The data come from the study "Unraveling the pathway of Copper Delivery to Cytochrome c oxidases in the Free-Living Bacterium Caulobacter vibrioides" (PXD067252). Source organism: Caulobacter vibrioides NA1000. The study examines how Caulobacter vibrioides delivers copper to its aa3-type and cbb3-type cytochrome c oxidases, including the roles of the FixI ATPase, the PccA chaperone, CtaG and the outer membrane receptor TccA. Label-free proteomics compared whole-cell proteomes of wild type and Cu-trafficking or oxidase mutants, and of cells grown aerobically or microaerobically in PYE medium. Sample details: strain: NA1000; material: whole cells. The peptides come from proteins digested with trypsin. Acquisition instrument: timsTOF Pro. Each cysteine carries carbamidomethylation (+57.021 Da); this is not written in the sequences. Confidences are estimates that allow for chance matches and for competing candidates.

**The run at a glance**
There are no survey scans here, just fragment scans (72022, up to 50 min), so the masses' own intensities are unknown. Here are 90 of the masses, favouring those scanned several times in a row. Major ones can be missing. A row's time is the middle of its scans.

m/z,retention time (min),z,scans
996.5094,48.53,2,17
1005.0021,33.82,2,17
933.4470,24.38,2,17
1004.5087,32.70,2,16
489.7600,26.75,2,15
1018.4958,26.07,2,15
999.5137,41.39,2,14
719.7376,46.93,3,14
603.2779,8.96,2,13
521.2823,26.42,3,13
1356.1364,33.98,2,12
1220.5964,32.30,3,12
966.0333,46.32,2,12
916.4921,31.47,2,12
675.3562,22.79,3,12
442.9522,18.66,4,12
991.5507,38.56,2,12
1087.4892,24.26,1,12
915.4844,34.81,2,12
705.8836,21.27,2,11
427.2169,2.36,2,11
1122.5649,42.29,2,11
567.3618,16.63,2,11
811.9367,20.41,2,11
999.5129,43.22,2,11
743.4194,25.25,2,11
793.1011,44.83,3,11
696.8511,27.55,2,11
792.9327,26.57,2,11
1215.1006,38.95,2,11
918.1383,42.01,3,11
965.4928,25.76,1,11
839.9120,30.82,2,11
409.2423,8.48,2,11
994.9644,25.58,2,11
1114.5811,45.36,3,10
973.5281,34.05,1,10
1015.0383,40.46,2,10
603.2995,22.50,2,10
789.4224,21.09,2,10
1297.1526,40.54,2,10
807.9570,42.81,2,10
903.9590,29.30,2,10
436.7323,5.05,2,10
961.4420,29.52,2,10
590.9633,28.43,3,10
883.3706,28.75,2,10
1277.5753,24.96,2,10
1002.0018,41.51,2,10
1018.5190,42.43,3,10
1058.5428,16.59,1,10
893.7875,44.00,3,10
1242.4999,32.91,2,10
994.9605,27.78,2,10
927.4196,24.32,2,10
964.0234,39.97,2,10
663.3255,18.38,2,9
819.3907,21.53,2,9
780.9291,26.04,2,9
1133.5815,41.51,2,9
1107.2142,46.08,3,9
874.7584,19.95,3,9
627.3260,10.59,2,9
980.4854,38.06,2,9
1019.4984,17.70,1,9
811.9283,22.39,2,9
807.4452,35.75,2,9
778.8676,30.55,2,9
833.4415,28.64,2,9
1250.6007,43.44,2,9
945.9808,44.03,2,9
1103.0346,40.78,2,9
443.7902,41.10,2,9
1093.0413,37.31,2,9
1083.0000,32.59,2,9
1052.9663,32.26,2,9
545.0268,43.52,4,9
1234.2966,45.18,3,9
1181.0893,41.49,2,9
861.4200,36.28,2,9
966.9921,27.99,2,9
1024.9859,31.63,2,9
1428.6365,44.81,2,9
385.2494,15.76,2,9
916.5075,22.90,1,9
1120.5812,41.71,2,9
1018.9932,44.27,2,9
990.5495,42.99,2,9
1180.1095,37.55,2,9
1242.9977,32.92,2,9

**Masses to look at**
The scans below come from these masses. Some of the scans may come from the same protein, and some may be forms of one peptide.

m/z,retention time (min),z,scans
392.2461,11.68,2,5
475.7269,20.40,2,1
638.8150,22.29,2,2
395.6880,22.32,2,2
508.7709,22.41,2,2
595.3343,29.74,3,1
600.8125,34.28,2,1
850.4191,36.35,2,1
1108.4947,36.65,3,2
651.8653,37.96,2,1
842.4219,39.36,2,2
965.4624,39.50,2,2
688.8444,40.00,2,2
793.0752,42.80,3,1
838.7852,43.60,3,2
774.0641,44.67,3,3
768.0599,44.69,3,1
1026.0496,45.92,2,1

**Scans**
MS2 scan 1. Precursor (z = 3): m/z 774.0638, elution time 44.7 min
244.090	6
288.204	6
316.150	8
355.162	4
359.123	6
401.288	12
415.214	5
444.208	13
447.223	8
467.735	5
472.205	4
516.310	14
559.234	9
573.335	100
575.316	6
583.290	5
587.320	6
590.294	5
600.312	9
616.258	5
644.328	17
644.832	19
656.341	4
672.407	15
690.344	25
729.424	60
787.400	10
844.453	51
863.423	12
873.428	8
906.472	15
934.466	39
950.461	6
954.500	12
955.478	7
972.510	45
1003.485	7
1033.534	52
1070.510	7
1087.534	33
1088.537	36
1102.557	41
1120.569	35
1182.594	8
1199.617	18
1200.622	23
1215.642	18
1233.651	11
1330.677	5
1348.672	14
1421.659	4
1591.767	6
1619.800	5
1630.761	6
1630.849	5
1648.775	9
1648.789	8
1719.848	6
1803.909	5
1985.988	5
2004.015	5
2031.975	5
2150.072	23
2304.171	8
Sequence: GIFEKDPFVSLDQDGVGDLIR, 99%
Protein: Pyruvate, phosphate dikinase (CCNA_01538, A0A0H3C7L8)
Labelled peaks: 573.335: y5, 729.424: y7, 1033.534: b9, 844.453: y8, 972.510: y9, 1102.557: b10-H2O, 934.466: b8, 1088.537: y10 isotope, 1120.569: b10, 1087.534: y10, 690.344: b6, 1200.622: y11, 2150.072: y19, 644.832: y12++ isotope, 1215.642: b11-H2O, 644.328: y12++, 906.472: a8, 672.407: y6, 516.310: y4, 1348.672: b12, 444.208: internal SLDQ, 401.288: y3, 954.500: y9-H2O, 1233.651: b11, 787.400: b7, 447.223: b4, 873.428: y16++, 1648.789: b15, 316.150: internal SLD, 1182.594: y11-H2O, 1070.510: y10-NH3, 955.478: y9-NH3, 575.316: b5, 1591.767: b14, 288.204: y2, 1630.761: b15-H2O, 1985.988: y18-NH3, 467.735: b8++, 1630.849: y15, 1330.677: b12-H2O, 472.205: internal LDQD

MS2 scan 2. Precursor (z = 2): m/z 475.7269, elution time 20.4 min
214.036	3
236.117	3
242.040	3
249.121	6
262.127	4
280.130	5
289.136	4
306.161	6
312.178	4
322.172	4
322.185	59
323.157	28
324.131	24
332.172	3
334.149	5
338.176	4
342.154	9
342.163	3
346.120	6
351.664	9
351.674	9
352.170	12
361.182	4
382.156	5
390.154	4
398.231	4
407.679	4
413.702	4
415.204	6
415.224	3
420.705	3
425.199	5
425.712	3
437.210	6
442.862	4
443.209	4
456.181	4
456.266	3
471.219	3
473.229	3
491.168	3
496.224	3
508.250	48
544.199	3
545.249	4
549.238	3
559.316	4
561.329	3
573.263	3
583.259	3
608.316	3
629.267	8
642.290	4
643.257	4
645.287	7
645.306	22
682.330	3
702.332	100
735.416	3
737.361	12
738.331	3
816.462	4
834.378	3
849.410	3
Sequence: TFGHADFR, 99%
Protein: DNA helicase RecQ (CCNA_03578, A0A0H3CDG4)
Labelled peaks: 702.332: y6, 322.185: y2, 508.250: y4, 323.157: y5++, 324.131: internal HAD, 645.306: y5, 342.154: internal FGH, 351.674: y6++, 629.267: b6, 415.204: a4, 437.210: y3, 249.121: b2, 425.199: y7++, 443.209: b4, 849.410: y7, 496.224: b5-H2O

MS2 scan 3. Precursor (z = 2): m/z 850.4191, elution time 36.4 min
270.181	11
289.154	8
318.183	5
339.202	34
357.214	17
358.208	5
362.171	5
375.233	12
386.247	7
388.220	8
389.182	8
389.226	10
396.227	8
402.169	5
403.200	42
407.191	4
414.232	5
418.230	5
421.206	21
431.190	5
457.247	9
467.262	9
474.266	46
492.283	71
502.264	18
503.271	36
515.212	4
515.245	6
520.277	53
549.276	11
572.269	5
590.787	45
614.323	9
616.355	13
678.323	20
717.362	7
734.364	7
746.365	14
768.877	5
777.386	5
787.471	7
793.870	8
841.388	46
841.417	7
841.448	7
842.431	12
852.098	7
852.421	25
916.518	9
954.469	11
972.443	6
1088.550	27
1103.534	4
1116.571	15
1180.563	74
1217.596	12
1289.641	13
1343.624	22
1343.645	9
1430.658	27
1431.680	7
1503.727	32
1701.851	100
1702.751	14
Sequence: LGVSYPEIYEM(+15.99)QVR, 99%
Protein: Pyruvate, phosphate dikinase (CCNA_01538, A0A0H3C7L8)
Labelled peaks: 1180.563: y9, 492.283: a5, 520.277: b5, 841.388: y6, 590.787: y9++, 339.202: b4-H2O, 1430.658: y11, 1343.624: y10, 678.323: y5, 502.264: b5-H2O, 357.214: b4, 1116.571: y9-CH4SO, 746.365: b7, 549.276: y4, 954.469: y7, 270.181: b3, 614.323: y5-CH4SO, 793.870: y13++, 841.417: precursor-H2O++, 841.448: b8-H2O, 777.386: y6-CH4SO, 407.191: internal GVSY

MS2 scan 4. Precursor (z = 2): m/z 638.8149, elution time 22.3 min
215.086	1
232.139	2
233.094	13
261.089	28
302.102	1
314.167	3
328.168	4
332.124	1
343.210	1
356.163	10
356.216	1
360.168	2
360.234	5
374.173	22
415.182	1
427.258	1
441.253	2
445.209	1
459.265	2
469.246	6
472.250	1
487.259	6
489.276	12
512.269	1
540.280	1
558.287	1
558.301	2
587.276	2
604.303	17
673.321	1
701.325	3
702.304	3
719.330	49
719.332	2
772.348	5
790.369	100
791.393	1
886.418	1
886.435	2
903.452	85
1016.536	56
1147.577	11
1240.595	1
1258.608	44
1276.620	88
Sequence: EMILADDEKGR, 99%
Protein: Pyruvate, phosphate dikinase (CCNA_01538, A0A0H3C7L8)
Labelled peaks: 790.369: y7, 1276.620: precursor, 903.452: y8, 1016.536: y9, 261.089: b2, 374.173: b3, 604.303: y5, 233.094: a2, 489.276: y4, 1147.577: y10, 356.163: b3-H2O, 469.246: b4-H2O, 487.259: b4, 360.234: y3, 772.348: y7-H2O, 702.304: y6-NH3, 701.325: y6-H2O, 232.139: y2, 719.332: y6, 360.168: y6++, 459.265: a4, 587.276: y5-NH3, 673.321: b6, 886.418: y8-NH3, 415.182: internal LADD, 343.210: y3-NH3, 540.280: b5-H2O, 472.250: y4-NH3

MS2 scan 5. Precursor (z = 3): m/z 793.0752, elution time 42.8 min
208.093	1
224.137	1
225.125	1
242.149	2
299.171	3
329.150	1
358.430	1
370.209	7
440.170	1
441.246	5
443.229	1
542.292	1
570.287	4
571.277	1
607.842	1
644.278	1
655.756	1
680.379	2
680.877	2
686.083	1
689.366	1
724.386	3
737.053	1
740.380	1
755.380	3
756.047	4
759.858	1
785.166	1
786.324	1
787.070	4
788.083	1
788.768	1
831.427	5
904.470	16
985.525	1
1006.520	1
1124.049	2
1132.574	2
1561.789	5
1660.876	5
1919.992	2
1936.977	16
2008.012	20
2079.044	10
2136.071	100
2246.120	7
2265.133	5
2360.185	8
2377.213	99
Sequence: LQGAAEFVDSFARPELALSAER, 90%
Protein: DNA helicase RecQ (CCNA_03578, A0A0H3CDG4)
Labelled peaks: 2136.071: y20, 2377.213: precursor, 2008.012: y18, 1936.977: y17, 904.470: y16++, 2079.044: y19, 2246.120: y21-H2O, 370.209: b4, 1561.789: y14, 1660.876: y15, 441.246: b5, 787.070: precursor-H2O+++, 570.287: b6, 299.171: b3, 755.380: y21+++, 680.877: y12++ isotope, 1132.574: y21++, 680.379: y12++, 242.149: b2, 1124.049: y21-NH3++, 224.137: b2-H2O, 985.525: y9, 542.292: a6, 225.125: b2-NH3

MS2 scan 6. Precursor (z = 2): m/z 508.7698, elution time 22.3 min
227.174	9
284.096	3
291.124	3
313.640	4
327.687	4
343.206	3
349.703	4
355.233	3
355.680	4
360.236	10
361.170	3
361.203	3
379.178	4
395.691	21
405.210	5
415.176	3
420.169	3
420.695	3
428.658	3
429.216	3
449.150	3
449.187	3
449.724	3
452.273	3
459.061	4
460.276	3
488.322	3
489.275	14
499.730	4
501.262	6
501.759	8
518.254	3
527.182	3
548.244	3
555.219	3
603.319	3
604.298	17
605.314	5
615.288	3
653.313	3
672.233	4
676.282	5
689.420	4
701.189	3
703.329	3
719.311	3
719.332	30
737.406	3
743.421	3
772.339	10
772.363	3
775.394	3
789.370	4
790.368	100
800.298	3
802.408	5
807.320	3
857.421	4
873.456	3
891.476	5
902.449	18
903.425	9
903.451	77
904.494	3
Relative to scan 4, this peptide measures about 260.09 Da lighter. The peaks in common include scan 4's y3, y4, y5, y6, y7 and y8. Moved by the same mass: that scan's b4 to 227.174 (b2 here).
Sequence: ILADDEKGR, 99%
Protein: Pyruvate, phosphate dikinase (CCNA_01538, A0A0H3C7L8)
Labelled peaks: 790.368: y7, 903.451: y8, 719.332: y6, 395.691: y7++, 604.298: y5, 489.275: y4, 360.236: y3, 227.174: b2, 343.206: y3-NH3, 772.363: y7-H2O

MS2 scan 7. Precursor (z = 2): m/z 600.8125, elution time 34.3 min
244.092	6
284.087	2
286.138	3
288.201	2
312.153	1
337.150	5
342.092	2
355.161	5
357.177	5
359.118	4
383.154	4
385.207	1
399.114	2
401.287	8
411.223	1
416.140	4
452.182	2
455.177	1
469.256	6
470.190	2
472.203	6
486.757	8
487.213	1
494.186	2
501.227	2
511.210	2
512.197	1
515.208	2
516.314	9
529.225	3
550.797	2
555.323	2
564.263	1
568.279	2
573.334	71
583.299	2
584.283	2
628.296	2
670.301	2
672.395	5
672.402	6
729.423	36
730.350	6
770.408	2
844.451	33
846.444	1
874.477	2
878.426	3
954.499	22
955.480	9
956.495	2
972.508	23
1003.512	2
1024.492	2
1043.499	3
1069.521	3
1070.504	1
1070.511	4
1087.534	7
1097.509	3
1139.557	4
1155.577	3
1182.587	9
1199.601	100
Against scan 1, the neutral mass is about 1119.56 Da lighter. Shared peaks include scan 1's y3, y4, y5, y6, y7, y8, y9 and y10. Moved by the same mass: that scan's b14 to 472.203 (b4 here), b15 to 529.225 (b5 here).
Sequence: LDQDGVGDLIR, 99%
Protein: Pyruvate, phosphate dikinase (CCNA_01538, A0A0H3C7L8)
Labelled peaks: 573.334: y5, 729.423: y7, 844.451: y8, 972.508: y9, 954.499: y9-H2O, 516.314: y4, 955.480: y9-NH3, 486.757: y9++, 401.287: y3, 1087.534: y10, 672.402: y6, 472.203: b4, 244.092: internal DQ, 357.177: b3, 1070.511: y10-NH3, 359.118: internal DQD, 416.140: internal DQDG, 1069.521: y10-H2O, 529.225: b5, 286.138: internal GDL, 628.296: b6, 555.323: y5-H2O, 501.227: a5, 511.210: b5-H2O, 288.201: y2, 385.207: internal VGDL, 512.197: b5-NH3, 455.177: b4-NH3

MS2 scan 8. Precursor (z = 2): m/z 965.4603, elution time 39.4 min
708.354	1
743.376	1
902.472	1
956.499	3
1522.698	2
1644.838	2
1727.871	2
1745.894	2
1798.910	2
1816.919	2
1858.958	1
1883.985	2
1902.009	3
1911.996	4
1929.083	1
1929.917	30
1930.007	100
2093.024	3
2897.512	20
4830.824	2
Sequence: FFLHYGDMTDSTNLIR, 60%
Protein: GDP-mannose 4,6-dehydratase (gmd, A0A0H3C5Y5), if the peptide is right
Labelled peaks: 1929.917: precursor, 1522.698: y13, 708.354: b5, 902.472: y8-NH3

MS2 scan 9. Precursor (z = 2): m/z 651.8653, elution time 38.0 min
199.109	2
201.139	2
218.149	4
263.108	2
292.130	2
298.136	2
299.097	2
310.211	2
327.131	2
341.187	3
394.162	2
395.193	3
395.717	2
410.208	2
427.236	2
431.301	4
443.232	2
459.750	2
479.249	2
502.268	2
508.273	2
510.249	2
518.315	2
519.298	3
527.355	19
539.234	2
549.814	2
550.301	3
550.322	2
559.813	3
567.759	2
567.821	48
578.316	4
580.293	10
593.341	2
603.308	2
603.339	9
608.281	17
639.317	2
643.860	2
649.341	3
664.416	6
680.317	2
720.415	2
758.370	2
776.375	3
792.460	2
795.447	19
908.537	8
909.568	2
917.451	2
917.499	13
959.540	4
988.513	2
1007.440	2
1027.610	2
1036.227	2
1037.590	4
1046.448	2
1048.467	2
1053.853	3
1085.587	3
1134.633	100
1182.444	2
Sequence: PAPEIMHPLVAK, 99%
Protein: Pyruvate, phosphate dikinase (CCNA_01538, A0A0H3C7L8)
Labelled peaks: 1134.633: y10, 567.821: y10++, 527.355: y5, 795.447: y7, 603.339: y11++, 908.537: y8, 664.416: y6, 1037.590: y9, 218.149: y2, 776.375: b7, 395.193: b4, 519.298: y9++, 1085.587: b10, 758.370: b7-H2O, 310.211: internal PLV, 639.317: b6, 508.273: b5

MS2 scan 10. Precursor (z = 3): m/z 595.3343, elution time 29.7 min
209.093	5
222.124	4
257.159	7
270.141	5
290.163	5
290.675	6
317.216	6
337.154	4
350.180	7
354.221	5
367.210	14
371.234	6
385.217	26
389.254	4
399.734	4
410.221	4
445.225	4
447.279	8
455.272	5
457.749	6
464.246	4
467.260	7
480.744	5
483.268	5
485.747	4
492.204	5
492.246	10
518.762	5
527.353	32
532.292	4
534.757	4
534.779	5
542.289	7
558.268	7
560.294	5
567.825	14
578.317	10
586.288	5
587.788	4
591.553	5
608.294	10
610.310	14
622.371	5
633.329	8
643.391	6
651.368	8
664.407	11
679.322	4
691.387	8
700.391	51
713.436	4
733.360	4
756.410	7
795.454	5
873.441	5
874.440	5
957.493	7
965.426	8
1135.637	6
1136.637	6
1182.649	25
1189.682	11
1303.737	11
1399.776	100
Relative to scan 9, this peptide measures about 481.27 Da heavier. Shared peaks include that scan's y5, y6, y7 and y10++.
Sequence: AGKQPPAPEIMHPLVAK, 99%
Protein: Pyruvate, phosphate dikinase (CCNA_01538, A0A0H3C7L8)
Labelled peaks: 1399.776: y13, 700.391: y13++, 527.353: y5, 385.217: b4, 367.210: b4-H2O, 567.825: y10++, 664.407: y6, 492.246: internal PPAPE, 691.387: y13-H2O++, 633.329: b7-NH3, 257.159: b3, 317.216: y3, 795.454: y7, 290.163: b6++

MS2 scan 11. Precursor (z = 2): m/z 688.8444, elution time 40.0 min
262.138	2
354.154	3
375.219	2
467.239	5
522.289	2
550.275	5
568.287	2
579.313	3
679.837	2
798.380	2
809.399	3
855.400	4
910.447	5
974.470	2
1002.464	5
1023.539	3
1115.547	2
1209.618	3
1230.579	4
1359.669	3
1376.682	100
Sequence: (+42.01)-MSTNRIEGAIDK, 75%
Protein: CsbD family protein (CA606_10815, A0A2S1B7J8), if the peptide is right
Labelled peaks: 1376.682: precursor, 1002.464: b9, 1230.579: b11, 375.219: y3, 1115.547: b10, 679.837: precursor-H2O++, 974.470: a9, 262.138: y2

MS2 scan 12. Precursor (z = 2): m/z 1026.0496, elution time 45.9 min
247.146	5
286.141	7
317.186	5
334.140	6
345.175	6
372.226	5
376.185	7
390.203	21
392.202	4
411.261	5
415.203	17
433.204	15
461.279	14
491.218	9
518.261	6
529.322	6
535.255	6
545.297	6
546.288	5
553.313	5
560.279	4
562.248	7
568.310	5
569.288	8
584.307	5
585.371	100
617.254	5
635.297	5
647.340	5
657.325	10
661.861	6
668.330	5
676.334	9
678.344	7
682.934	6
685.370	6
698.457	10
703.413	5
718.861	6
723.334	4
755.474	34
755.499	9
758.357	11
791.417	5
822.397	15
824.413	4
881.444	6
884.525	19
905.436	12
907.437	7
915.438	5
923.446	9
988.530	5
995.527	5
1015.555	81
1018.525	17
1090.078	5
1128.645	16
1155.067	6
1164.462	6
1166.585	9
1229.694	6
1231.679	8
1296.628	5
Sequence: ADFVELFTIMEGLPVTIR, 99%
Protein: Pyruvate, phosphate dikinase (CCNA_01538, A0A0H3C7L8)
Labelled peaks: 585.371: y5, 1015.555: y9, 755.474: y7, 390.203: internal ELF, 884.525: y8, 1018.525: b9-H2O, 415.203: b4-H2O, 1128.645: y10, 822.397: b7, 433.204: b4, 905.436: b8-H2O, 698.457: y6, 657.325: b6-H2O, 923.446: b8, 376.185: internal FVE, 562.248: b5, 334.140: b3, 1229.694: y11, 372.226: y3-NH3, 411.261: internal LPVT, 1296.628: b11

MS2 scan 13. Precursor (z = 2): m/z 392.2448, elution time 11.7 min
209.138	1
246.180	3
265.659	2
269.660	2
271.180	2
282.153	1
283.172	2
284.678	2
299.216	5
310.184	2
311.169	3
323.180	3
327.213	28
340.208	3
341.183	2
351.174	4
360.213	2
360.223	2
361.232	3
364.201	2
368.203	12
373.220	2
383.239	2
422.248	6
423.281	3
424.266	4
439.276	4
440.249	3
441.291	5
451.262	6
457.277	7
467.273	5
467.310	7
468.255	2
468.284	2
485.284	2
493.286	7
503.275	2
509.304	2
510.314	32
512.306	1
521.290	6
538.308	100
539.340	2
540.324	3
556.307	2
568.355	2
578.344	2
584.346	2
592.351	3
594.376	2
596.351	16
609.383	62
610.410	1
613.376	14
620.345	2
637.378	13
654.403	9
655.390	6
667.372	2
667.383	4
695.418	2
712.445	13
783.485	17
Sequence: AVRPNVK, 99%
Protein: Pyruvate, phosphate dikinase (CCNA_01538, A0A0H3C7L8)
Labelled peaks: 538.308: b5, 609.383: a6, 510.314: a5, 327.213: b3, 783.485: precursor, 596.351: y5-NH3, 613.376: y5, 637.378: b6, 712.445: y6, 368.203: internal RPN, 457.277: y4, 467.273: internal VRPN, 299.216: a3, 424.266: b4, 440.249: y4-NH3, 311.169: internal PNV, 246.180: y2, 310.184: b3-NH3, 620.345: b6-NH3, 269.660: b5++, 360.223: y3, 383.239: precursor-H2O++, 695.418: y6-NH3

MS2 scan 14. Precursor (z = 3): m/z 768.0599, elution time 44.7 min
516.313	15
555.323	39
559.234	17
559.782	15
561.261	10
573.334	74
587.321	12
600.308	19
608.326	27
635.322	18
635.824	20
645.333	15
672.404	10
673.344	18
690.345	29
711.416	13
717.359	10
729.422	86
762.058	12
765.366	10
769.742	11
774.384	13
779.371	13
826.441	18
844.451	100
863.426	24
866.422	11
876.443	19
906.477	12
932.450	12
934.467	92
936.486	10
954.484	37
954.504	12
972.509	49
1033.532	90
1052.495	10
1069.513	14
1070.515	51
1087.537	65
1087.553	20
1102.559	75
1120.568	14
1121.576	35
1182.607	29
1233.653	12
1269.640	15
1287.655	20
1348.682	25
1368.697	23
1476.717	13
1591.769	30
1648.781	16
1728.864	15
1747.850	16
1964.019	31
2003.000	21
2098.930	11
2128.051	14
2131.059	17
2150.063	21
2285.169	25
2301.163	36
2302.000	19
Against scan 1, this peptide measures about 18.01 Da lighter. Recurring here: scan 1's b10, b11, y4, y5, y6, y7, y8 and y9. Moved by the same mass, divided by the ion's charge: that scan's y10 to 1069.513, y11 to 1182.607, y12++ to 635.322.
Sequence: GIFEKDPFVSLD(-18.01)QDGVGDLIR, 65% or GIFEKDPFVSLDQD(-18.01)GVGDLIR, 10% or GIFEKDPFVS(-18.01)LDQDGVGDLIR, 5%
Same sequence; the site is what is uncertain.
Protein: Pyruvate, phosphate dikinase (CCNA_01538, A0A0H3C7L8)
Labelled peaks, taking the likeliest candidate: 844.451: y8, 934.467: b8, 1033.532: b9, 729.422: y7, 1102.559: b10-H2O, 573.334: y5, 972.509: y9, 555.323: y5-H2O, 1182.607: y11, 690.345: b6, 608.326: b11-H2O++, 1368.697: y13, 635.824: y12++ isotope, 635.322: y12++, 826.441: y8-H2O, 516.313: y4, 1269.640: y12, 2128.051: b20, 1069.513: y10, 1120.568: b10, 711.416: y7-H2O, 954.504: y9-H2O, 1233.653: b11, 762.058: precursor-H2O+++, 1052.495: y10-NH3, 672.404: y6

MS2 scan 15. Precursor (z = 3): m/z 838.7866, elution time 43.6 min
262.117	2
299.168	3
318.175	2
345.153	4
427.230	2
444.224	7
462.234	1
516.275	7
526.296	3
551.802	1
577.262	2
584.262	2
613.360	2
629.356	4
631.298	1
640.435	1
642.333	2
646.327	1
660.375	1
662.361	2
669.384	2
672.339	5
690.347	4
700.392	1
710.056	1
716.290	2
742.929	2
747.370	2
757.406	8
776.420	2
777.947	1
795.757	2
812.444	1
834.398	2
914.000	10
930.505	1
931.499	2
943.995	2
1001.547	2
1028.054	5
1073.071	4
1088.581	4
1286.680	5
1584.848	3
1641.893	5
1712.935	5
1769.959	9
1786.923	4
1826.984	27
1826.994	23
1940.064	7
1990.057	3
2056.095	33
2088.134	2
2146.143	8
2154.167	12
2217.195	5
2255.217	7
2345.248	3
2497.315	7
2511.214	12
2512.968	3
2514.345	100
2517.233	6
Sequence: GLQAGVIHELLTGHSAMAVLPTGGGK, 90%
Protein: DNA helicase RecQ (CCNA_03578, A0A0H3CDG4)
Labelled peaks: 2514.345: precursor, 757.406: b15++, 516.275: y6, 1088.581: y12, 1786.923: b18, 1073.071: y22++, 629.356: y7, 526.296: b6, 299.168: b3, 1584.848: b16, 2088.134: y21, 427.230: b5, 1001.547: y11, 318.175: y4, 930.505: y10
Likely interfering peptide: GGFTVDLGGASAFLPGSQVDIRPVR (3+, m/z 839.44): 262.117: b3, 462.234: b5, 577.262: b6, 690.347: b7, 747.370: b8, 1641.893: y15, 1712.935: y16, 1769.959: y17, 1826.984: y18, 1940.064: y19, 2154.167: y21, 2255.217: y22

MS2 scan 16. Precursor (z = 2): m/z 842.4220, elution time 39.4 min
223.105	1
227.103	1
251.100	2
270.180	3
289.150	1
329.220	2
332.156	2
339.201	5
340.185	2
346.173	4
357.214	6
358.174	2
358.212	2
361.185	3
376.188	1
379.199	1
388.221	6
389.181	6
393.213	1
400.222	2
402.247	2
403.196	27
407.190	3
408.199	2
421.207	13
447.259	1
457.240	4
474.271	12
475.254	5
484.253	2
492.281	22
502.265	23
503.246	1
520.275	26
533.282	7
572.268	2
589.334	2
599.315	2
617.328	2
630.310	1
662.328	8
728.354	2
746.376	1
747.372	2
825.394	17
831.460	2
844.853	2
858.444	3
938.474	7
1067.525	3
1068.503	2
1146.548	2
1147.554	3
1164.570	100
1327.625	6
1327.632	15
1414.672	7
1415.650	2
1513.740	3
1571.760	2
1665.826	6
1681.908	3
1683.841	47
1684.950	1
Compared with scan 3, the neutral mass is about 15.99 Da lighter. Shared peaks include scan 3's b3, b4, b5 and b7. Moved by the same mass: that scan's y4 to 533.282, y5 to 662.328, y6 to 825.394, y7 to 938.474, y9 to 1164.570.
Sequence: LGVSYPEIYEMQVR, 99%
Protein: Pyruvate, phosphate dikinase (CCNA_01538, A0A0H3C7L8)
Labelled peaks: 1164.570: y9, 1683.841: precursor, 520.275: b5, 502.265: b5-H2O, 492.281: a5, 825.394: y6, 1327.632: y10, 662.328: y5, 938.474: y7, 1414.672: y11, 533.282: y4, 357.214: b4, 339.201: b4-H2O, 407.190: internal GVSY, 1067.525: y8, 1147.554: y9-NH3, 270.180: b3, 1513.740: y12, 402.247: y3, 251.100: internal SY, 329.220: a4, 340.185: internal PEI, 589.334: a6, 617.328: b6, 1146.548: y9-H2O, 599.315: b6-H2O, 728.354: b7-H2O, 746.376: b7, 227.103: internal PE, 503.246: internal YPEI

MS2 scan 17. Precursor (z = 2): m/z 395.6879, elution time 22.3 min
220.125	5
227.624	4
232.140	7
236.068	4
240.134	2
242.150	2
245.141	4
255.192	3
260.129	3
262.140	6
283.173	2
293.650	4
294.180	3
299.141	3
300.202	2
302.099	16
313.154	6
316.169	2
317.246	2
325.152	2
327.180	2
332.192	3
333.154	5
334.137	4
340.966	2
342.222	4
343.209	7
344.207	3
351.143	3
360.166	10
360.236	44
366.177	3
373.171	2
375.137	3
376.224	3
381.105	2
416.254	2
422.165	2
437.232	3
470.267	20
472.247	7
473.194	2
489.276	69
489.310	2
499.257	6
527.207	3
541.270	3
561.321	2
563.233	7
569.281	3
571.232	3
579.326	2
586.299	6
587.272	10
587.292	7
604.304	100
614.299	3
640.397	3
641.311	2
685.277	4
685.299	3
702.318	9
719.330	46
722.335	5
Against scan 6, this peptide measures about 226.16 Da lighter. The peaks in common include scan 6's y3, y4, y5 and y6.
Sequence: ADDEKGR, 98%
Protein: Pyruvate, phosphate dikinase (CCNA_01538, A0A0H3C7L8)
Labelled peaks: 604.304: y5, 489.276: y4, 719.330: y6, 360.236: y3, 302.099: b3, 360.166: y6++, 587.272: y5-NH3, 232.140: y2, 472.247: y4-NH3, 343.209: y3-NH3, 586.299: y5-H2O, 245.141: y4++, 342.222: y3-H2O, 293.650: y5-H2O++, 373.171: internal DEK

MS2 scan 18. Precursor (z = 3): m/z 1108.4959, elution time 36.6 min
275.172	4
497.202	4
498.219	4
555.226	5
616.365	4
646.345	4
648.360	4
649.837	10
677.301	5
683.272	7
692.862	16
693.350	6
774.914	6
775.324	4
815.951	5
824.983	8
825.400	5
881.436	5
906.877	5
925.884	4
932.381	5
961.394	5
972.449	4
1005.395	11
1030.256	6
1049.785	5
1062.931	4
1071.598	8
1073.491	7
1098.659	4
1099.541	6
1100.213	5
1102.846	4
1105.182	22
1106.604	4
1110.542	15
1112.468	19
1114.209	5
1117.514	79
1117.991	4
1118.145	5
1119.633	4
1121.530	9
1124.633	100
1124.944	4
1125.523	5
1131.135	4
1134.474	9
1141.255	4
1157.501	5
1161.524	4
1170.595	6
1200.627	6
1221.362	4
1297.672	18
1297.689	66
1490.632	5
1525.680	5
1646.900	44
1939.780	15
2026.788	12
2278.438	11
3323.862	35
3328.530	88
Sequence: YFGEEGVGHCGVCDICVSPPTGIDATQAAQK, 60%
Protein: DNA helicase RecQ (CCNA_03578, A0A0H3CDG4), if the peptide is right
Labelled peaks: 1297.672: y13, 692.862: y14++, 1939.780: b17, 2026.788: b18, 683.272: b6, 1200.627: y12, 961.394: b17-H2O++, 497.202: b4, 646.345: y6, 275.172: y2

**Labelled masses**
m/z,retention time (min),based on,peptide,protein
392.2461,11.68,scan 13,AVRPNVK,"Pyruvate, phosphate dikinase (A0A0H3C7L8)"
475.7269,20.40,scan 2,TFGHADFR,DNA helicase RecQ (A0A0H3CDG4)
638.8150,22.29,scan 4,EMILADDEKGR,"Pyruvate, phosphate dikinase (A0A0H3C7L8)"
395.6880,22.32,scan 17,ADDEKGR,"Pyruvate, phosphate dikinase (A0A0H3C7L8)"
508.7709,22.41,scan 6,ILADDEKGR,"Pyruvate, phosphate dikinase (A0A0H3C7L8)"
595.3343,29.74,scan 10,AGKQPPAPEIMHPLVAK,"Pyruvate, phosphate dikinase (A0A0H3C7L8)"
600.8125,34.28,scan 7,LDQDGVGDLIR,"Pyruvate, phosphate dikinase (A0A0H3C7L8)"
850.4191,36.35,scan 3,LGVSYPEIYEM(+15.99)QVR,"Pyruvate, phosphate dikinase (A0A0H3C7L8)"
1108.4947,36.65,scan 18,YFGEEGVGHCGVCDICVSPPTGIDATQAAQK (uncertain),"DNA helicase RecQ (A0A0H3CDG4), if the peptide is right"
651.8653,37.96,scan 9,PAPEIMHPLVAK,"Pyruvate, phosphate dikinase (A0A0H3C7L8)"
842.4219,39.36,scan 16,LGVSYPEIYEMQVR,"Pyruvate, phosphate dikinase (A0A0H3C7L8)"
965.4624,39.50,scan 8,FFLHYGDMTDSTNLIR (uncertain),"gmd, if the peptide is right"
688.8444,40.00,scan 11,(+42.01)-MSTNRIEGAIDK (uncertain),"CsbD family protein (A0A2S1B7J8), if the peptide is right"
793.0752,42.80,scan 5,LQGAAEFVDSFARPELALSAER,DNA helicase RecQ (A0A0H3CDG4)
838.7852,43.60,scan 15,GLQAGVIHELLTGHSAMAVLPTGGGK,DNA helicase RecQ (A0A0H3CDG4)
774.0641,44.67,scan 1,GIFEKDPFVSLDQDGVGDLIR,"Pyruvate, phosphate dikinase (A0A0H3C7L8)"
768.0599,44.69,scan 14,GIFEKDPFVSLD(-18.01)QDGVGDLIR (site uncertain),"Pyruvate, phosphate dikinase (A0A0H3C7L8)"
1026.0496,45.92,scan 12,ADFVELFTIMEGLPVTIR,"Pyruvate, phosphate dikinase (A0A0H3C7L8)"

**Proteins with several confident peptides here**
- Scans 1, 3, 4, 6, 7, 9, 10, 12, 13, 14, 16 and 17: 10 peptides of Pyruvate, phosphate dikinase (CCNA_01538, A0A0H3C7L8). These scans cover residues 597-607, 620-637, 689-702, 714-730, 813-833 and 841-847 of its 896 residues.
- Scans 2, 5 and 15: 3 peptides of DNA helicase RecQ (CCNA_03578, A0A0H3CDG4). These scans cover residues 20-53 and 198-219 of its 615 residues. Scan 18 may belong here too.